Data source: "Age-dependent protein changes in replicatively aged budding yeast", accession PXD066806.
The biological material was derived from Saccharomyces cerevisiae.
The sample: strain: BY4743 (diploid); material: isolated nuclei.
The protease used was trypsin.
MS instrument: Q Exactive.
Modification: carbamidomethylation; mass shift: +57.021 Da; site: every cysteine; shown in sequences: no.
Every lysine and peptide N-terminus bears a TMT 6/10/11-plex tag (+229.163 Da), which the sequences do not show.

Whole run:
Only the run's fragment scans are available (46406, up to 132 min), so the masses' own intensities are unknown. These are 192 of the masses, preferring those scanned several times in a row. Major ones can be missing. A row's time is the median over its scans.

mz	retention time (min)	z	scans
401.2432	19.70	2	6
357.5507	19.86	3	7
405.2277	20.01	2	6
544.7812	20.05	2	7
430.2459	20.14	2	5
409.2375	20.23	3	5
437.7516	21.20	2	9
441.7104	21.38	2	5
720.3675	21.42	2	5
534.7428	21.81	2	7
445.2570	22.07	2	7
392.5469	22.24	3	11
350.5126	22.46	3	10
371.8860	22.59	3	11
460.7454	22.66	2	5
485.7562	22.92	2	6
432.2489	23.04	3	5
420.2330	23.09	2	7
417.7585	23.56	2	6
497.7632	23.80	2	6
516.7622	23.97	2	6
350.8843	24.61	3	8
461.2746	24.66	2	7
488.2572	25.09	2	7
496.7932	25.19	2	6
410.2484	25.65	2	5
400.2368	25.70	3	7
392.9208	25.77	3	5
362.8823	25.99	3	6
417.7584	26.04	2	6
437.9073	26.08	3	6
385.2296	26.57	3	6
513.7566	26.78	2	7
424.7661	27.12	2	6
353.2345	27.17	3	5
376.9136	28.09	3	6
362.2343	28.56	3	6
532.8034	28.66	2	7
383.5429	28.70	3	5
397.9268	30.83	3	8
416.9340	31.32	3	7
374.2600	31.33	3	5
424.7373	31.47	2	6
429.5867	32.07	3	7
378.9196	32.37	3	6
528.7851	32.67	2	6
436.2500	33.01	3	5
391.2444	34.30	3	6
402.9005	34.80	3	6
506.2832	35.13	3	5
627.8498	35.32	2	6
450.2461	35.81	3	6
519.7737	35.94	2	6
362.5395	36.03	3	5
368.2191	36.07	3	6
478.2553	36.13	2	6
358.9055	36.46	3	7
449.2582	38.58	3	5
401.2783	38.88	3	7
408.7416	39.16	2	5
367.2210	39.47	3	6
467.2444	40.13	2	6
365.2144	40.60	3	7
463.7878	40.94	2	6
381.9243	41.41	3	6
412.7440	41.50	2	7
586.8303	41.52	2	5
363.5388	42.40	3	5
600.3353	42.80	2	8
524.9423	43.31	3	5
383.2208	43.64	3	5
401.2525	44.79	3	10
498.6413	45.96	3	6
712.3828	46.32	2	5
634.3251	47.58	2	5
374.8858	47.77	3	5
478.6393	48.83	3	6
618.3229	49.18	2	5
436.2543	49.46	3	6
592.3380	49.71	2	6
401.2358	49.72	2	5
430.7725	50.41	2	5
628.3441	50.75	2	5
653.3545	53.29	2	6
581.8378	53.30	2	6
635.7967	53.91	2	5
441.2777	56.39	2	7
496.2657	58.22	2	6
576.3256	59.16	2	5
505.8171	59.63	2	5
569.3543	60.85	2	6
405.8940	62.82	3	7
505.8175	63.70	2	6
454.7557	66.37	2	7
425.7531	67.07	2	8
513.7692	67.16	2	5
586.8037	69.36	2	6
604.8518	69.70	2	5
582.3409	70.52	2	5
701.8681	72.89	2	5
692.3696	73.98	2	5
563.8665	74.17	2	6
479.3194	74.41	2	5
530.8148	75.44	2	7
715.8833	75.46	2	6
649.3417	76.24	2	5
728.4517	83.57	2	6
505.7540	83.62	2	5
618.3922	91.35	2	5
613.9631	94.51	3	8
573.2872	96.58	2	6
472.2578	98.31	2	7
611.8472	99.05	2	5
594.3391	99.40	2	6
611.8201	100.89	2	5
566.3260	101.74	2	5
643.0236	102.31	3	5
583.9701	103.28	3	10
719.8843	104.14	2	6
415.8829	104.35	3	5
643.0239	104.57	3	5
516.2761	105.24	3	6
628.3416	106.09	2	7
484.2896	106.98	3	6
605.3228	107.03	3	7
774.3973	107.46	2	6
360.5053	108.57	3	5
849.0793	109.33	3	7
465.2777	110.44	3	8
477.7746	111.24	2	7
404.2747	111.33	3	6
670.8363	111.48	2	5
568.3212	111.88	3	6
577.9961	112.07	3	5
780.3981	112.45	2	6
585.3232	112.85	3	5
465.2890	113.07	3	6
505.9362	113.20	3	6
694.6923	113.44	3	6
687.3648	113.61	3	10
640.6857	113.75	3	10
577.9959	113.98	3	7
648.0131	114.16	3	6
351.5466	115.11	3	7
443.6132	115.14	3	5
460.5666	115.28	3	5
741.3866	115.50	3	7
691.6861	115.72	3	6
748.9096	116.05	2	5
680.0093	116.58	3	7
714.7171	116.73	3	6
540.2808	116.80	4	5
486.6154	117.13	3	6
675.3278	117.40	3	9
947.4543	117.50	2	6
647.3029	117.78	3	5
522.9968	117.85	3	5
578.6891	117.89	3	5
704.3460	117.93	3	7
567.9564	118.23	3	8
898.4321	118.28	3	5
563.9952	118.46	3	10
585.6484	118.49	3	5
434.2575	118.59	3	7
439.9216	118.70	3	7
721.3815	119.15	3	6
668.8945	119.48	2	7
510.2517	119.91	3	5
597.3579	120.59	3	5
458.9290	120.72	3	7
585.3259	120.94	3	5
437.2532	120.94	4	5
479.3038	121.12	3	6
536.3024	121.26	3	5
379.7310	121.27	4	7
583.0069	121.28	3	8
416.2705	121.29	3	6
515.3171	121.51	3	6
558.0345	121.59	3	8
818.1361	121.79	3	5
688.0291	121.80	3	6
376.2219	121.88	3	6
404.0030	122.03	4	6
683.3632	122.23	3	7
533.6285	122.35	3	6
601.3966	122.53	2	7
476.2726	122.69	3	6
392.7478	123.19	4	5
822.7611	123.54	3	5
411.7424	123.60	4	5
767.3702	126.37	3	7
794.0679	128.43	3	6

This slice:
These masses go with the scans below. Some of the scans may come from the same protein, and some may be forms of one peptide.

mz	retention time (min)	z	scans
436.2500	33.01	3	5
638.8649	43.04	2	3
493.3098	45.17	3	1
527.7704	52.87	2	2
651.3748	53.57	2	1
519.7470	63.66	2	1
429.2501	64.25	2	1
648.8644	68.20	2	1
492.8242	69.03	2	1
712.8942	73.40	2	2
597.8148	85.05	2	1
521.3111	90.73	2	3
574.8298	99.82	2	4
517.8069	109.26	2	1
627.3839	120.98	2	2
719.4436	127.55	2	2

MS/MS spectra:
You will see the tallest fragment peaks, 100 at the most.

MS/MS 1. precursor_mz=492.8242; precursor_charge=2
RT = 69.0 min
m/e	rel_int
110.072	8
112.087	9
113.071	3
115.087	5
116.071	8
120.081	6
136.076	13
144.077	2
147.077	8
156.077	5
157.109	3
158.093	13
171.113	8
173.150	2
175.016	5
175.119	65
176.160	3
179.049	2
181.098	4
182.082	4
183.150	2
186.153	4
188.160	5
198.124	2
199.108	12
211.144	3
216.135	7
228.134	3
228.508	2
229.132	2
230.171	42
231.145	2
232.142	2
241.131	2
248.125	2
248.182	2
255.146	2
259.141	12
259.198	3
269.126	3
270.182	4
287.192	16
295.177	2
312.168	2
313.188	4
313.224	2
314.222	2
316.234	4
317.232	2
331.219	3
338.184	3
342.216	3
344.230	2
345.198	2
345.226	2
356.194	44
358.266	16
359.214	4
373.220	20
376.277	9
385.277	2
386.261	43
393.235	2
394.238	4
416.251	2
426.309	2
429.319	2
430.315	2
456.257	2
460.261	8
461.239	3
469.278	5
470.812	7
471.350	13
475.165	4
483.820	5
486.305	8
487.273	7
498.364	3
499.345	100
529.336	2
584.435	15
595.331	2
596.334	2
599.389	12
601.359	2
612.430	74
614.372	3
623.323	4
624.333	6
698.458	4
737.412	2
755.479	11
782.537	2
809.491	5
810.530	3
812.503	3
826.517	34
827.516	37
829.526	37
What it could be:
1. GVLLPTR - high, 95%
Fragment assignments: {"immonium R-NH3": 112.087, "y1-H2O": 157.109, "y1-NH3": 158.093, "PT-CO internal": 171.113, "y1": 175.119, "PT-H2O internal": 181.098, "LP-CO internal": 183.150, "PT internal": 199.108, "LP internal": 211.144, "intact tag": 230.171, "y2-NH3": 259.141, "a1": 259.198, "b1": 287.192, "y3-NH3": 356.194, "a2": 358.266, "y3": 373.220, "b2": 386.261, "y4-NH3": 469.278, "a3": 471.350, "precursor-H2O 2+": 483.820, "y4": 486.305, "b3": 499.345, "a4": 584.435, "y5": 599.389, "b4": 612.430, "y6": 698.458, "a6": 782.537, "b6": 810.530}

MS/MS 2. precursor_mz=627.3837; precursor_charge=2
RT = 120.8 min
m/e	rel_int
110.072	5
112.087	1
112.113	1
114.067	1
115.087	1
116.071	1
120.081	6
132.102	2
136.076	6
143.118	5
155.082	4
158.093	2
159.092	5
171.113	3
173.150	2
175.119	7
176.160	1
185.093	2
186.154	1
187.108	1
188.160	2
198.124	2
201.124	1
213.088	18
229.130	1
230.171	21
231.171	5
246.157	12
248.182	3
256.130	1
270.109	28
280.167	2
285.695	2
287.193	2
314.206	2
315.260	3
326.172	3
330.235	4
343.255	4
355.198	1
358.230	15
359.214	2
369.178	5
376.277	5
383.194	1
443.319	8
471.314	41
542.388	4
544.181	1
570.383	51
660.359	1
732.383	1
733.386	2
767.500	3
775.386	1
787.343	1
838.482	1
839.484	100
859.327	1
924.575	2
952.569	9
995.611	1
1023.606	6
What it could be:
1. GAIVGPDLAVL - very high, 99%
Fragment assignments: {"y1": 132.102, "AV-CO internal": 143.118, "GP internal": 155.082, "AV internal": 171.113, "PD-CO internal": 185.093, "PD internal": 213.088, "intact tag": 230.171, "y2": 231.171, "GPD internal": 270.109, "b1": 287.193, "PDL internal": 326.172, "a2": 330.235, "b2": 358.230, "VGPD internal": 369.178, "GPDL internal": 383.194, "a3": 443.319, "b3": 471.314, "a4": 542.388, "b4": 570.383, "b7": 839.484, "a8": 924.575, "b8": 952.569, "a9": 995.611, "b9": 1023.606}

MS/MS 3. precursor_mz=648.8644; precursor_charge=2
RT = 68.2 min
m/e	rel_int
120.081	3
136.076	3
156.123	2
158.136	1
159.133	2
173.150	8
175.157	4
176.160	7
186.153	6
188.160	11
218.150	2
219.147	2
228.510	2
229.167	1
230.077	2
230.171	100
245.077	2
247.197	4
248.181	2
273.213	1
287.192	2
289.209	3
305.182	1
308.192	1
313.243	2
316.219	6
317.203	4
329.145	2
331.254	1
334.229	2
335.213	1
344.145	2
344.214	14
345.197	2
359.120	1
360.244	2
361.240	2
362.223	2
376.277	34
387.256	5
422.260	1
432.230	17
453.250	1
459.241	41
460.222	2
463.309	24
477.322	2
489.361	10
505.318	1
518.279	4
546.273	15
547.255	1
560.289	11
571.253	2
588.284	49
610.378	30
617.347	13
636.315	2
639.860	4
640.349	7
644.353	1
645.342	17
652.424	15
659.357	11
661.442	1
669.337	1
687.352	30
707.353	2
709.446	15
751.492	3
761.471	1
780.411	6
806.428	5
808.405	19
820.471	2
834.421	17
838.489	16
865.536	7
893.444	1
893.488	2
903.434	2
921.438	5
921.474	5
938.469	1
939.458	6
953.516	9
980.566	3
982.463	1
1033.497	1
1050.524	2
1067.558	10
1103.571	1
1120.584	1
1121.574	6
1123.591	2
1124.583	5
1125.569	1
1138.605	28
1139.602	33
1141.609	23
What it could be:
1. NDEVFSK - very high, 99%
Fragment assignments: {"immonium F": 120.081, "intact tag": 230.171, "a1": 316.219, "DEV internal": 344.145, "b1": 344.214, "y1": 376.277, "b2": 459.241, "y2": 463.309, "a3": 560.289, "b3-NH3": 571.253, "b3": 588.284, "y3": 610.378, "precursor-H2O 2+": 639.860, "precursor-NH3 2+": 640.349, "a4": 659.357, "b4-H2O": 669.337, "b4": 687.352, "y4": 709.446, "a5": 806.428, "y5-H2O": 820.471, "b5": 834.421, "y5": 838.489, "y6": 953.516}

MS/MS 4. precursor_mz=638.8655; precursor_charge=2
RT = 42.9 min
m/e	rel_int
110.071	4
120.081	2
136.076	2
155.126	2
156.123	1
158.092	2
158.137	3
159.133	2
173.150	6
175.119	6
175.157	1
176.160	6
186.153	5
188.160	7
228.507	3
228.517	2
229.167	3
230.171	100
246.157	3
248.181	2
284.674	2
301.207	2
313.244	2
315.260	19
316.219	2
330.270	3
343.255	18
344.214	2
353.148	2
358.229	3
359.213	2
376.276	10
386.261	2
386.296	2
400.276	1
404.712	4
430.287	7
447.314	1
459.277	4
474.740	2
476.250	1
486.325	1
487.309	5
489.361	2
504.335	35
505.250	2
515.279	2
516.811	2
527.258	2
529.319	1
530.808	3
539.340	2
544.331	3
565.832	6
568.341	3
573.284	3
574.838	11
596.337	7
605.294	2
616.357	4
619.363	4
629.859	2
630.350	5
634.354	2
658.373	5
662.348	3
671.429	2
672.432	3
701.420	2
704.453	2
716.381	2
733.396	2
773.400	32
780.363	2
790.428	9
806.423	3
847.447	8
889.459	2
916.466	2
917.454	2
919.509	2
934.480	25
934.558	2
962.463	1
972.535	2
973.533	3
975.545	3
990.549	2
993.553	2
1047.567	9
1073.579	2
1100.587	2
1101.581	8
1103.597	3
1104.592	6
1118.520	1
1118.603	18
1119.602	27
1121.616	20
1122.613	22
What it could be:
1. ISGGNDKQ - very high, 99%
Fragment assignments: {"intact tag": 230.171, "a1": 315.260, "b1": 343.255, "b2": 430.287, "y2-H2O": 486.325, "b3": 487.309, "y2": 504.335, "b4": 544.331, "b7 2+": 565.832, "y3": 619.363, "precursor-H2O 2+": 629.859, "precursor-NH3 2+": 630.350, "b5": 658.373, "y4-NH3": 716.381, "b6": 773.400, "y5": 790.428, "y6": 847.447, "y7-H2O": 916.466, "y7-NH3": 917.454, "y7": 934.480}

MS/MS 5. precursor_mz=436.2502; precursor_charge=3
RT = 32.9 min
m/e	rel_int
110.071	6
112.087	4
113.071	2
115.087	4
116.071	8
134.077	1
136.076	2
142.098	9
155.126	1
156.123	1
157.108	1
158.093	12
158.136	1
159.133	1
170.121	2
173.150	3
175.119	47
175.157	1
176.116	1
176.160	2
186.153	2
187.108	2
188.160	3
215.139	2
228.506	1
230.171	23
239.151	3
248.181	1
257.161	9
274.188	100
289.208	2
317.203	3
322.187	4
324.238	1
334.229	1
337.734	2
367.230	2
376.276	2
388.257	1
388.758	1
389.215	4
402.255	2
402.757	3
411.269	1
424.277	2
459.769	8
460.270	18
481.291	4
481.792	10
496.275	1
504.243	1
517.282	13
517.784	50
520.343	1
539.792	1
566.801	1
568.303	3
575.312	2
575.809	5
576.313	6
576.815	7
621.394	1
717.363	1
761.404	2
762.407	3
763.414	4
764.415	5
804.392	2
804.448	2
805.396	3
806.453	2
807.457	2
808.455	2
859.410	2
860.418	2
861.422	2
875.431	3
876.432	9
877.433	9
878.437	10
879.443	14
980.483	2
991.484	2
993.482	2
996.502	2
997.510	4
What it could be:
1. SKEDDVR - very high, 99%
Fragment assignments: {"immonium R-NH3": 112.087, "y1-H2O": 157.108, "y1-NH3": 158.093, "y1": 175.119, "intact tag": 230.171, "y2-NH3": 257.161, "y2": 274.188, "a1": 289.208, "b1": 317.203, "b2 2+": 337.734, "y3": 389.215, "b3 2+": 402.255, "b4 2+": 459.769, "y4": 504.243, "b5 2+": 517.282, "KEDD internal": 717.363}

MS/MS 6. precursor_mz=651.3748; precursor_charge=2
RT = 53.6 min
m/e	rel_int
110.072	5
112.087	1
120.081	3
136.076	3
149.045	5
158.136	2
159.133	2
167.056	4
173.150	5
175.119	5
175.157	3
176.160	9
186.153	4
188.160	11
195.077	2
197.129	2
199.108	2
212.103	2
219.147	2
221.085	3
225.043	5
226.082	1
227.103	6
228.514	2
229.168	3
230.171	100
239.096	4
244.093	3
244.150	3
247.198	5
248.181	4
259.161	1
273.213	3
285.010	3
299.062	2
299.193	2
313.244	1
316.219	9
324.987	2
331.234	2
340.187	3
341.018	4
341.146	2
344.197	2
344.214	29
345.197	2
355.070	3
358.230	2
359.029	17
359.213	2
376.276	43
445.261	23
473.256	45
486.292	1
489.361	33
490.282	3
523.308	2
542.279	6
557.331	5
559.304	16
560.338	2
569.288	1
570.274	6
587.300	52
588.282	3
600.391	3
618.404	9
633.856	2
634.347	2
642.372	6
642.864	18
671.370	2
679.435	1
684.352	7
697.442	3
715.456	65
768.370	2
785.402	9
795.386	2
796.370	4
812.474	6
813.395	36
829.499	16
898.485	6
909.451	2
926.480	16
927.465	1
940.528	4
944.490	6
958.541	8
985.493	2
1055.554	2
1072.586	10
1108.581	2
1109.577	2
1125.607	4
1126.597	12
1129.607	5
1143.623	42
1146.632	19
What it could be:
1. NENPELK - very high, 99%
Fragment assignments: {"PE-CO internal": 199.108, "NP internal": 212.103, "EN-H2O internal": 226.082, "PE internal": 227.103, "intact tag": 230.171, "EN internal": 244.093, "a1": 316.219, "PEL internal": 340.187, "ENP internal": 341.146, "b1": 344.214, "y4 2+": 358.230, "y1": 376.276, "a2": 445.261, "b2": 473.256, "y2": 489.361, "a3": 559.304, "b3-H2O": 569.288, "b3-NH3": 570.274, "b3": 587.300, "y3-H2O": 600.391, "y3": 618.404, "precursor-H2O 2+": 642.372, "precursor-NH3 2+": 642.864, "b4": 684.352, "y4-H2O": 697.442, "y4": 715.456, "a5": 785.402, "b5-H2O": 795.386, "b5-NH3": 796.370, "y5-NH3": 812.474, "b5": 813.395, "y5": 829.499, "a6": 898.485, "b6-NH3": 909.451, "b6": 926.480, "y6-H2O": 940.528, "y6": 958.541}

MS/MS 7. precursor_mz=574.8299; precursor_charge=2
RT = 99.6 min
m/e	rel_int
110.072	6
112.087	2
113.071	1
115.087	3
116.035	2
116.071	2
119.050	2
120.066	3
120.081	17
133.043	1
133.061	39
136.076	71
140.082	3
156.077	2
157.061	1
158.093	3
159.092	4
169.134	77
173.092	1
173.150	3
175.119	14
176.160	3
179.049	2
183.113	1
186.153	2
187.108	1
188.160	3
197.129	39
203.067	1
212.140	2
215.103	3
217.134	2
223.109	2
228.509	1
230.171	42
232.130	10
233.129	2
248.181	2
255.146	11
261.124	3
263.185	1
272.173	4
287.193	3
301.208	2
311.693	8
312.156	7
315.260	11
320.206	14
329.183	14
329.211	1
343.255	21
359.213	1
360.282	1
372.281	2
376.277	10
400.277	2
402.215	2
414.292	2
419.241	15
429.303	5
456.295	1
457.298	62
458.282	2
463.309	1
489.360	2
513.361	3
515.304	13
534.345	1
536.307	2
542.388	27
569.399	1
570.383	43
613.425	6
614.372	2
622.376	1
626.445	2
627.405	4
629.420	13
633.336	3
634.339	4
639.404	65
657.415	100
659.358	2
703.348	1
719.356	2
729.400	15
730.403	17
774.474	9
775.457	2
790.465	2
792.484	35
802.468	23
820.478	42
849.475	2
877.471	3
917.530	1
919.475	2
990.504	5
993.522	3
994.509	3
What it could be:
1. LNISYPVN - very high, 99%
Fragment assignments: {"y1-NH3": 116.035, "y1": 133.061, "immonium Y": 136.076, "PV-CO internal": 169.134, "PV internal": 197.129, "y2-NH3": 215.103, "intact tag": 230.171, "y2": 232.130, "YP-CO internal": 233.129, "YP internal": 261.124, "y3-NH3": 312.156, "a1": 315.260, "y3": 329.183, "b1": 343.255, "a2": 429.303, "b2": 457.298, "a3": 542.388, "b3": 570.383, "a4": 629.420, "b4-H2O": 639.404, "b4": 657.415, "a5": 792.484, "b5-H2O": 802.468, "b5": 820.478, "b6": 917.530}

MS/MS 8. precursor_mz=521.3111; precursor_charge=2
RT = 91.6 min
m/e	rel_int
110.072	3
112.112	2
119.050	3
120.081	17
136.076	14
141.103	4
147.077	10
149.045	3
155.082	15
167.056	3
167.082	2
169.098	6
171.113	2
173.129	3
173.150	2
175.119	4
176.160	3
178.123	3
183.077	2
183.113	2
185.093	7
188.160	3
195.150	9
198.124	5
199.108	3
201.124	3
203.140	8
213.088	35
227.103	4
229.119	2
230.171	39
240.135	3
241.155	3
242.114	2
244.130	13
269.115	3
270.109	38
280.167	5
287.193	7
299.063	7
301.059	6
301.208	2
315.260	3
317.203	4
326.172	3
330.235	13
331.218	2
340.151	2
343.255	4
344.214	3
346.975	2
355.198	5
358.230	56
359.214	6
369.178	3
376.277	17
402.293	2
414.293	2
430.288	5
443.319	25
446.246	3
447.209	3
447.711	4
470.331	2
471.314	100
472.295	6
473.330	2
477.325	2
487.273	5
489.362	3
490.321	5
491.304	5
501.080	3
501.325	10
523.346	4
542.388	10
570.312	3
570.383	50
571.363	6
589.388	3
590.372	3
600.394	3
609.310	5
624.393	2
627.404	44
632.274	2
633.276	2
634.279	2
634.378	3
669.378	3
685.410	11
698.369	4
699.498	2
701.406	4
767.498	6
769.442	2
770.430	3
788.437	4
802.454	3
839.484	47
Relative to scan 2, this peptide measures about 212.15 Da lighter. Recurring here: scan 2's b1, b2, b3, b4 and b7.
What it could be:
1. GAIVGPDLA - high, 95%
Fragment assignments: {"GP internal": 155.082, "PD-CO internal": 185.093, "DL-CO internal": 201.124, "y2": 203.140, "PD internal": 213.088, "DL internal": 229.119, "intact tag": 230.171, "GPD internal": 270.109, "b1": 287.193, "PDL internal": 326.172, "a2": 330.235, "b2": 358.230, "VGPD internal": 369.178, "a3": 443.319, "b3": 471.314, "a4": 542.388, "b4": 570.383, "b5": 627.404, "b7": 839.484}

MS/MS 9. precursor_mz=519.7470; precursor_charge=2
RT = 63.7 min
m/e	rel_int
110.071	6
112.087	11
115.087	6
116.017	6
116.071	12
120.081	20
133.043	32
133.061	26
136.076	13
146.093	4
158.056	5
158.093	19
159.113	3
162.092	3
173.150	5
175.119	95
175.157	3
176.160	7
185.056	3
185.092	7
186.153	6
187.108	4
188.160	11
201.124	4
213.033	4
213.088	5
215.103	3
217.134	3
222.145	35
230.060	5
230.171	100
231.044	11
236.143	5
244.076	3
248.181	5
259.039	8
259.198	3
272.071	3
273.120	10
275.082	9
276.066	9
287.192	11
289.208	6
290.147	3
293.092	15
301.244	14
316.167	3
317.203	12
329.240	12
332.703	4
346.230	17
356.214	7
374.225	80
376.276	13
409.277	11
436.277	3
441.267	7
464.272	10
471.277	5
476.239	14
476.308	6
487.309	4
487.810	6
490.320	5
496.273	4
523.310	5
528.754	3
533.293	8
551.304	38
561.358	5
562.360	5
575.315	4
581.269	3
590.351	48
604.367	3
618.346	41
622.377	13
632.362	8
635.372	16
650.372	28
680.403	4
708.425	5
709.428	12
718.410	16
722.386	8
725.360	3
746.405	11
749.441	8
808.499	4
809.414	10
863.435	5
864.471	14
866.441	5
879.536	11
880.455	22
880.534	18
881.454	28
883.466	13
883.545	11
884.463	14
What it could be:
1. GSPFQCN - very high, 98%
Fragment assignments: {"immonium F": 120.081, "immonium C(cam)": 133.043, "y1": 133.061, "intact tag": 230.171, "a1": 259.198, "y2-H2O": 275.082, "y2-NH3": 276.066, "b1": 287.192, "y2": 293.092, "a2": 346.230, "b2-H2O": 356.214, "b2": 374.225, "b3": 471.277, "a4": 590.351, "b4": 618.346, "a5": 718.410, "b5": 746.405}

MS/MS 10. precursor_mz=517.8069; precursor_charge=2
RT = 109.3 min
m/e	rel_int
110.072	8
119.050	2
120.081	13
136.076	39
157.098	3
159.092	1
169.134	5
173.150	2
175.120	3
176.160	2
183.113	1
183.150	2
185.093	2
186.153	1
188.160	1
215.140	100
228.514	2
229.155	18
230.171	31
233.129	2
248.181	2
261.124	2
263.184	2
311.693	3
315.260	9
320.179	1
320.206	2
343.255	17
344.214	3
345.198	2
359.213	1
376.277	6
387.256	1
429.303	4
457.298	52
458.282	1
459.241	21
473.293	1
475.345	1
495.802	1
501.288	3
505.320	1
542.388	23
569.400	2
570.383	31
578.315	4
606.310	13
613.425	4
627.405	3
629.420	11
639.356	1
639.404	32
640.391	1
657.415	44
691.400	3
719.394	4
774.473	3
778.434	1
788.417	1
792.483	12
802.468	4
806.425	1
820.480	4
Compared with scan 7, the neutral mass is about 114.05 Da lighter. The peaks in common include scan 7's b1, b2, b3, b4 and b5. Shifted by that mass: that scan's y3 to 215.140 (y2 here).
What it could be:
1. LNISYPV - high, 85%
2. another sequence or form - very low, 15%
Fragment assignments: {"immonium Y": 136.076, "y2": 215.140, "intact tag": 230.171, "YP-CO internal": 233.129, "YP internal": 261.124, "a1": 315.260, "b1": 343.255, "a2": 429.303, "b2": 457.298, "a3": 542.388, "b3": 570.383, "y5": 578.315, "a4": 629.420, "b4-H2O": 639.404, "b4-NH3": 640.391, "b4": 657.415, "a5": 792.483, "b5-H2O": 802.468, "b5": 820.480}

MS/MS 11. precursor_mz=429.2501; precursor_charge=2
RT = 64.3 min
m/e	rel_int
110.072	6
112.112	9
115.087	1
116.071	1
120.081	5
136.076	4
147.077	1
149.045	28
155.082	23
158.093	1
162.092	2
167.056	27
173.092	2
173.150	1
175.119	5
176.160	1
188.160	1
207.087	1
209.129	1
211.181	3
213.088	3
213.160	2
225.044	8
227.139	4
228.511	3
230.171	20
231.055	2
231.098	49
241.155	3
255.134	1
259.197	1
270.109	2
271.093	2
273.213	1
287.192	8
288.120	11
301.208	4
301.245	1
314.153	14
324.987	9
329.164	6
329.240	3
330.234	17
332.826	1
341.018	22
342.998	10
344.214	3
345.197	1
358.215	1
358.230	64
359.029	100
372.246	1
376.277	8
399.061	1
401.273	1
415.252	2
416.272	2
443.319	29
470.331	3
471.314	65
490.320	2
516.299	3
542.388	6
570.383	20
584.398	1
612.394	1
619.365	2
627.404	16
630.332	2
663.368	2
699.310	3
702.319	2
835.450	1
Compared with scan 8, the neutral mass is about 184.12 Da lighter. Recurring here: that scan's b1, b2, b3, b4 and b5.
What it could be:
1. GAIVGPD - high, 90%
Fragment assignments: {"GP internal": 155.082, "y2-H2O": 213.088, "IV internal": 213.160, "intact tag": 230.171, "y2": 231.098, "a1": 259.197, "y3-H2O": 270.109, "b1": 287.192, "y3": 288.120, "a2": 330.234, "b2": 358.230, "a3": 443.319, "b3": 471.314, "a4": 542.388, "b4": 570.383, "b5": 627.404}

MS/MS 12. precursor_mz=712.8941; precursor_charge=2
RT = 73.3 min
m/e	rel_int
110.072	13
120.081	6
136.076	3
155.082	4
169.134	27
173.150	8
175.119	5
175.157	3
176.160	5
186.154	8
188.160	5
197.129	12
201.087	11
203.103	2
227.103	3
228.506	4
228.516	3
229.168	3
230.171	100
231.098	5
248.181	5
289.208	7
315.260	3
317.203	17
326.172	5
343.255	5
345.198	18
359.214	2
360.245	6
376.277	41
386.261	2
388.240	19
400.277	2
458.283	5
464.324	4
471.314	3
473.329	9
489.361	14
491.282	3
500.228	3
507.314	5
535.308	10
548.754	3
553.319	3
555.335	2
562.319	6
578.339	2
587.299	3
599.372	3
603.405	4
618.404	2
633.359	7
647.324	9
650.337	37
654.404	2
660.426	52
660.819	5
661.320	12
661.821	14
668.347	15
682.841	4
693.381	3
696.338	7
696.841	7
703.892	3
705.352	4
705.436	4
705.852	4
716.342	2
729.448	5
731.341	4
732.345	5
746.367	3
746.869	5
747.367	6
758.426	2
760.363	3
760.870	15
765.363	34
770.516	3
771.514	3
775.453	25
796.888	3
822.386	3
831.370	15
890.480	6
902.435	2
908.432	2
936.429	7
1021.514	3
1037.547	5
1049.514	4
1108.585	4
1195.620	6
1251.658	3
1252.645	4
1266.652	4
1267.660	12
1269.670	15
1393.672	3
What it could be:
1. SAFDN(deam)GNLK - very high, 99%
Fragment assignments: {"immonium F": 120.081, "intact tag": 230.171, "a1": 289.208, "b1": 317.203, "a2": 360.245, "y1": 376.277, "b2": 388.240, "y2": 489.361, "a3": 507.314, "b3": 535.308, "y3": 603.405, "b4": 650.337, "y4": 660.426, "precursor-H2O 2+": 703.892, "y5-NH3": 758.426, "b5": 765.363, "y5": 775.453, "b6": 822.386, "y6": 890.480, "a7": 908.432, "b7": 936.429, "a8": 1021.514, "y7": 1037.547, "b8": 1049.514, "y8": 1108.585}

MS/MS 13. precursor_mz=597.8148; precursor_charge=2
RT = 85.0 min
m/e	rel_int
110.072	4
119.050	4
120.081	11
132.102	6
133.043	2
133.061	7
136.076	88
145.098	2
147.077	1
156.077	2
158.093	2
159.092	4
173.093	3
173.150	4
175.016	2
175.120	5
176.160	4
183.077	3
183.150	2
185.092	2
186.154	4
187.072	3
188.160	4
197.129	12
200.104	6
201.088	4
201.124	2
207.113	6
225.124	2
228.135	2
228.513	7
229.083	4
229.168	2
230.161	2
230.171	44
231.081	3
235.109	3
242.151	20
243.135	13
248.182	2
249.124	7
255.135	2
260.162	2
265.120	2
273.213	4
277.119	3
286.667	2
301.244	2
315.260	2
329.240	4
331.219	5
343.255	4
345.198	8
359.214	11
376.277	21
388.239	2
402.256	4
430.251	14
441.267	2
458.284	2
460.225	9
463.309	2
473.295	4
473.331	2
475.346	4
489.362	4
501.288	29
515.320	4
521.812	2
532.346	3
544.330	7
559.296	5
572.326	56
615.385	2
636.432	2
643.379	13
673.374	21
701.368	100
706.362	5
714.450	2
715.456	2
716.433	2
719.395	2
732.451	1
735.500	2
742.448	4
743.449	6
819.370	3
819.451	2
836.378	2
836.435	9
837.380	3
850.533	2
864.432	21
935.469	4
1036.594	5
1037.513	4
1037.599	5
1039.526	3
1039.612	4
What it could be:
1. EAAAEYAQL - very high, 99%
Fragment assignments: {"y1": 132.102, "immonium Y": 136.076, "AE-CO internal": 173.093, "AE-H2O internal": 183.077, "AQ internal": 200.104, "AE internal": 201.088, "YA-CO internal": 207.113, "intact tag": 230.171, "YA internal": 235.109, "y2-H2O": 242.151, "y2-NH3": 243.135, "y2": 260.162, "a1": 331.219, "b1": 359.214, "a2": 402.256, "b2": 430.251, "a3": 473.295, "b3": 501.288, "a4": 544.330, "b4": 572.326, "a5": 673.374, "b5": 701.368, "a6": 836.435, "b6": 864.432, "b7": 935.469}

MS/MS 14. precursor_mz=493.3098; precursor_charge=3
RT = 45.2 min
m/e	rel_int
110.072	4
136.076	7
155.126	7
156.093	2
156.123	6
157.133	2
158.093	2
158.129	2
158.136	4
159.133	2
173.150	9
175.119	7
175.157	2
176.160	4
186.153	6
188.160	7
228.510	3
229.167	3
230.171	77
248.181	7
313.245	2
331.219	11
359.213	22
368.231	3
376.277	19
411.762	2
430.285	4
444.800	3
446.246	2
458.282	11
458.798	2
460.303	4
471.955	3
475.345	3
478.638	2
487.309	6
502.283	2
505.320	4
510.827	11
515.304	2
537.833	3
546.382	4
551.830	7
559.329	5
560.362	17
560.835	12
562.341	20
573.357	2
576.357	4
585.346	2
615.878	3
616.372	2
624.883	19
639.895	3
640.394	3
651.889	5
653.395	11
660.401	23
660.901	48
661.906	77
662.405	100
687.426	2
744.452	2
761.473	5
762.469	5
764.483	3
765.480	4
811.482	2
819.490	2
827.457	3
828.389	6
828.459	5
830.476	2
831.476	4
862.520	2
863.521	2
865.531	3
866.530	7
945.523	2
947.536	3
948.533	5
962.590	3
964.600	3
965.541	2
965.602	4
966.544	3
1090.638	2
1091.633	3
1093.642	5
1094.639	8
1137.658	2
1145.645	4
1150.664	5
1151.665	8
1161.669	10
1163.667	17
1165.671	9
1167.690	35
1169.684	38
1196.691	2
What it could be:
1. EVTKGEK - high, 90%
Fragment assignments: {"intact tag": 230.171, "a1": 331.219, "b1": 359.213, "y1": 376.277, "a2": 430.285, "b2": 458.282, "b4 2+": 458.798, "y4 2+": 460.303, "b5 2+": 487.309, "y2": 505.320, "y5 2+": 510.827, "b6 2+": 551.830, "b3": 559.329, "y6 2+": 560.362, "y3": 562.341}

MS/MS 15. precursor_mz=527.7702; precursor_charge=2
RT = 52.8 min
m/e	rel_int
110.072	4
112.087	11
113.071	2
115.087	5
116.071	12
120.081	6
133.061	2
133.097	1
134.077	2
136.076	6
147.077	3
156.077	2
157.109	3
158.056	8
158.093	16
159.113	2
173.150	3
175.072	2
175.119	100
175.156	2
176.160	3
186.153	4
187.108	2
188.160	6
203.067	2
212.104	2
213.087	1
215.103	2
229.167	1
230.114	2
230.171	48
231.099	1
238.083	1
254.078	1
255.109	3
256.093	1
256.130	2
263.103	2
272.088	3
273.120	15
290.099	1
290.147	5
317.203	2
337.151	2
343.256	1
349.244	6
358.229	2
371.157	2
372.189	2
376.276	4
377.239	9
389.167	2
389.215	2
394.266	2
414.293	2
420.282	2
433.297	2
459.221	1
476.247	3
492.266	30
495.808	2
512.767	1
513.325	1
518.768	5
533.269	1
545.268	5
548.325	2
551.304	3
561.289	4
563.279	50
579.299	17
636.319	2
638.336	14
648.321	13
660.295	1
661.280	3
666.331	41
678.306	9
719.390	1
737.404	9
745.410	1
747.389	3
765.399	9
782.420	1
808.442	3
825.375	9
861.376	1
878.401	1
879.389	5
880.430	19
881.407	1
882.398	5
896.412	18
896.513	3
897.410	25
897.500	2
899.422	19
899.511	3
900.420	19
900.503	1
What it could be:
1. FDSSVDR - very high, 99%
Fragment assignments: {"immonium R-NH3": 112.087, "immonium F": 120.081, "SS-CO internal": 147.077, "y1-H2O": 157.109, "y1-NH3": 158.093, "SV-CO internal": 159.113, "SS internal": 175.072, "y1": 175.119, "SV internal": 187.108, "DS internal": 203.067, "VD internal": 215.103, "y4-NH3 2+": 230.114, "intact tag": 230.171, "DSS-H2O internal": 272.088, "y2-NH3": 273.120, "DSS internal": 290.099, "y2": 290.147, "a1": 349.244, "y3-NH3": 372.189, "b1": 377.239, "DSSV internal": 389.167, "y3": 389.215, "y4-NH3": 459.221, "y4": 476.247, "b2": 492.266, "precursor-H2O 2+": 518.768, "y5-H2O": 545.268, "a3": 551.304, "b3-H2O": 561.289, "y5": 563.279, "b3": 579.299, "a4": 638.336, "b4-H2O": 648.321, "y6-H2O": 660.295, "y6-NH3": 661.280, "b4": 666.331, "y6": 678.306, "a5": 737.404, "b5-H2O": 747.389, "b5": 765.399, "b6": 880.430}

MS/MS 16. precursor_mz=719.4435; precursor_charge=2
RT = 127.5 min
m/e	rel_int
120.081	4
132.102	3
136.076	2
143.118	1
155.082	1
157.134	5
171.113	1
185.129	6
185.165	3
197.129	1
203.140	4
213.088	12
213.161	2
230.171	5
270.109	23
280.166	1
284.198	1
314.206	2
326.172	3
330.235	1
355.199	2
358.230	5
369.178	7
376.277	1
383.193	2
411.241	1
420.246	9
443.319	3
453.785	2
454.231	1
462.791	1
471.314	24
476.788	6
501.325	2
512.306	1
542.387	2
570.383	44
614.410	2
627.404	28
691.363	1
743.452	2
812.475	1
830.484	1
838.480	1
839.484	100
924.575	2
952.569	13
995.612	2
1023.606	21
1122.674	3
Relative to scan 2, the neutral mass is about 184.12 Da heavier. Shared peaks include that scan's b2, b3, b4, b7, b8, b9 and y1.
What it could be:
1. GAIVGPDLAVLAL - very high, 99%
Fragment assignments: {"y1": 132.102, "AV-CO internal": 143.118, "GP internal": 155.082, "AV internal": 171.113, "y2-H2O": 185.129, "IV-CO internal": 185.165, "y2": 203.140, "PD internal": 213.088, "IV internal": 213.161, "intact tag": 230.171, "GPD internal": 270.109, "AIV internal": 284.198, "PDL internal": 326.172, "a2": 330.235, "b2": 358.230, "VGPD internal": 369.178, "GPDL internal": 383.193, "a3": 443.319, "b3": 471.314, "a4": 542.387, "b4": 570.383, "b5": 627.404, "b7": 839.484, "a8": 924.575, "b8": 952.569, "a9": 995.612, "b9": 1023.606, "b10": 1122.674}

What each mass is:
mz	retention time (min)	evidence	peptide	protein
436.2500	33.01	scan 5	SKEDDVR	RPS6A
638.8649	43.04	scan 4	ISGGNDKQ	RPS6A
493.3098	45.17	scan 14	EVTKGEK	RPS6A
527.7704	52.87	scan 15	FDSSVDR	FPR1
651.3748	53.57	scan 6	NENPELK	APA1
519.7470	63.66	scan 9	GSPFQCN	FPR1
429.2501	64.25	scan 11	GAIVGPD	RPS6A
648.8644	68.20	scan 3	NDEVFSK	APA1
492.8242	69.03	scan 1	GVLLPTR	RPS6A
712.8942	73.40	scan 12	SAFDN(deam)GNLK	APA1
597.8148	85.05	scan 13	EAAAEYAQL	RPS6A
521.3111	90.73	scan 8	GAIVGPDLA	RPS6A
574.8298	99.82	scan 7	LNISYPVN	RPS6A
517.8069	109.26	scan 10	LNISYPV	RPS6A
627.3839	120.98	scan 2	GAIVGPDLAVL	RPS6A
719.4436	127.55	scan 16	GAIVGPDLAVLAL	RPS6A

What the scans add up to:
- Scans 1, 2, 4, 5, 7, 8, 10, 11, 13, 14 and 16: 11 peptides of Small ribosomal subunit protein eS6A (RPS6A, P0CX37). These scans cover residues 3-10, 52-59, 66-72, 99-111, 148-154, 161-167 and 203-211 of its 236 residues.
- Scans 3, 6 and 12: 3 peptides of Protein APA1 (APA1, P16550). These scans cover residues 17-25, 237-243 and 285-291 of its 321 residues.
- Scans 9 and 15: 2 peptides of FK506-binding protein 1 (FPR1, P20081). These scans cover residues 43-56 of its 114 residues.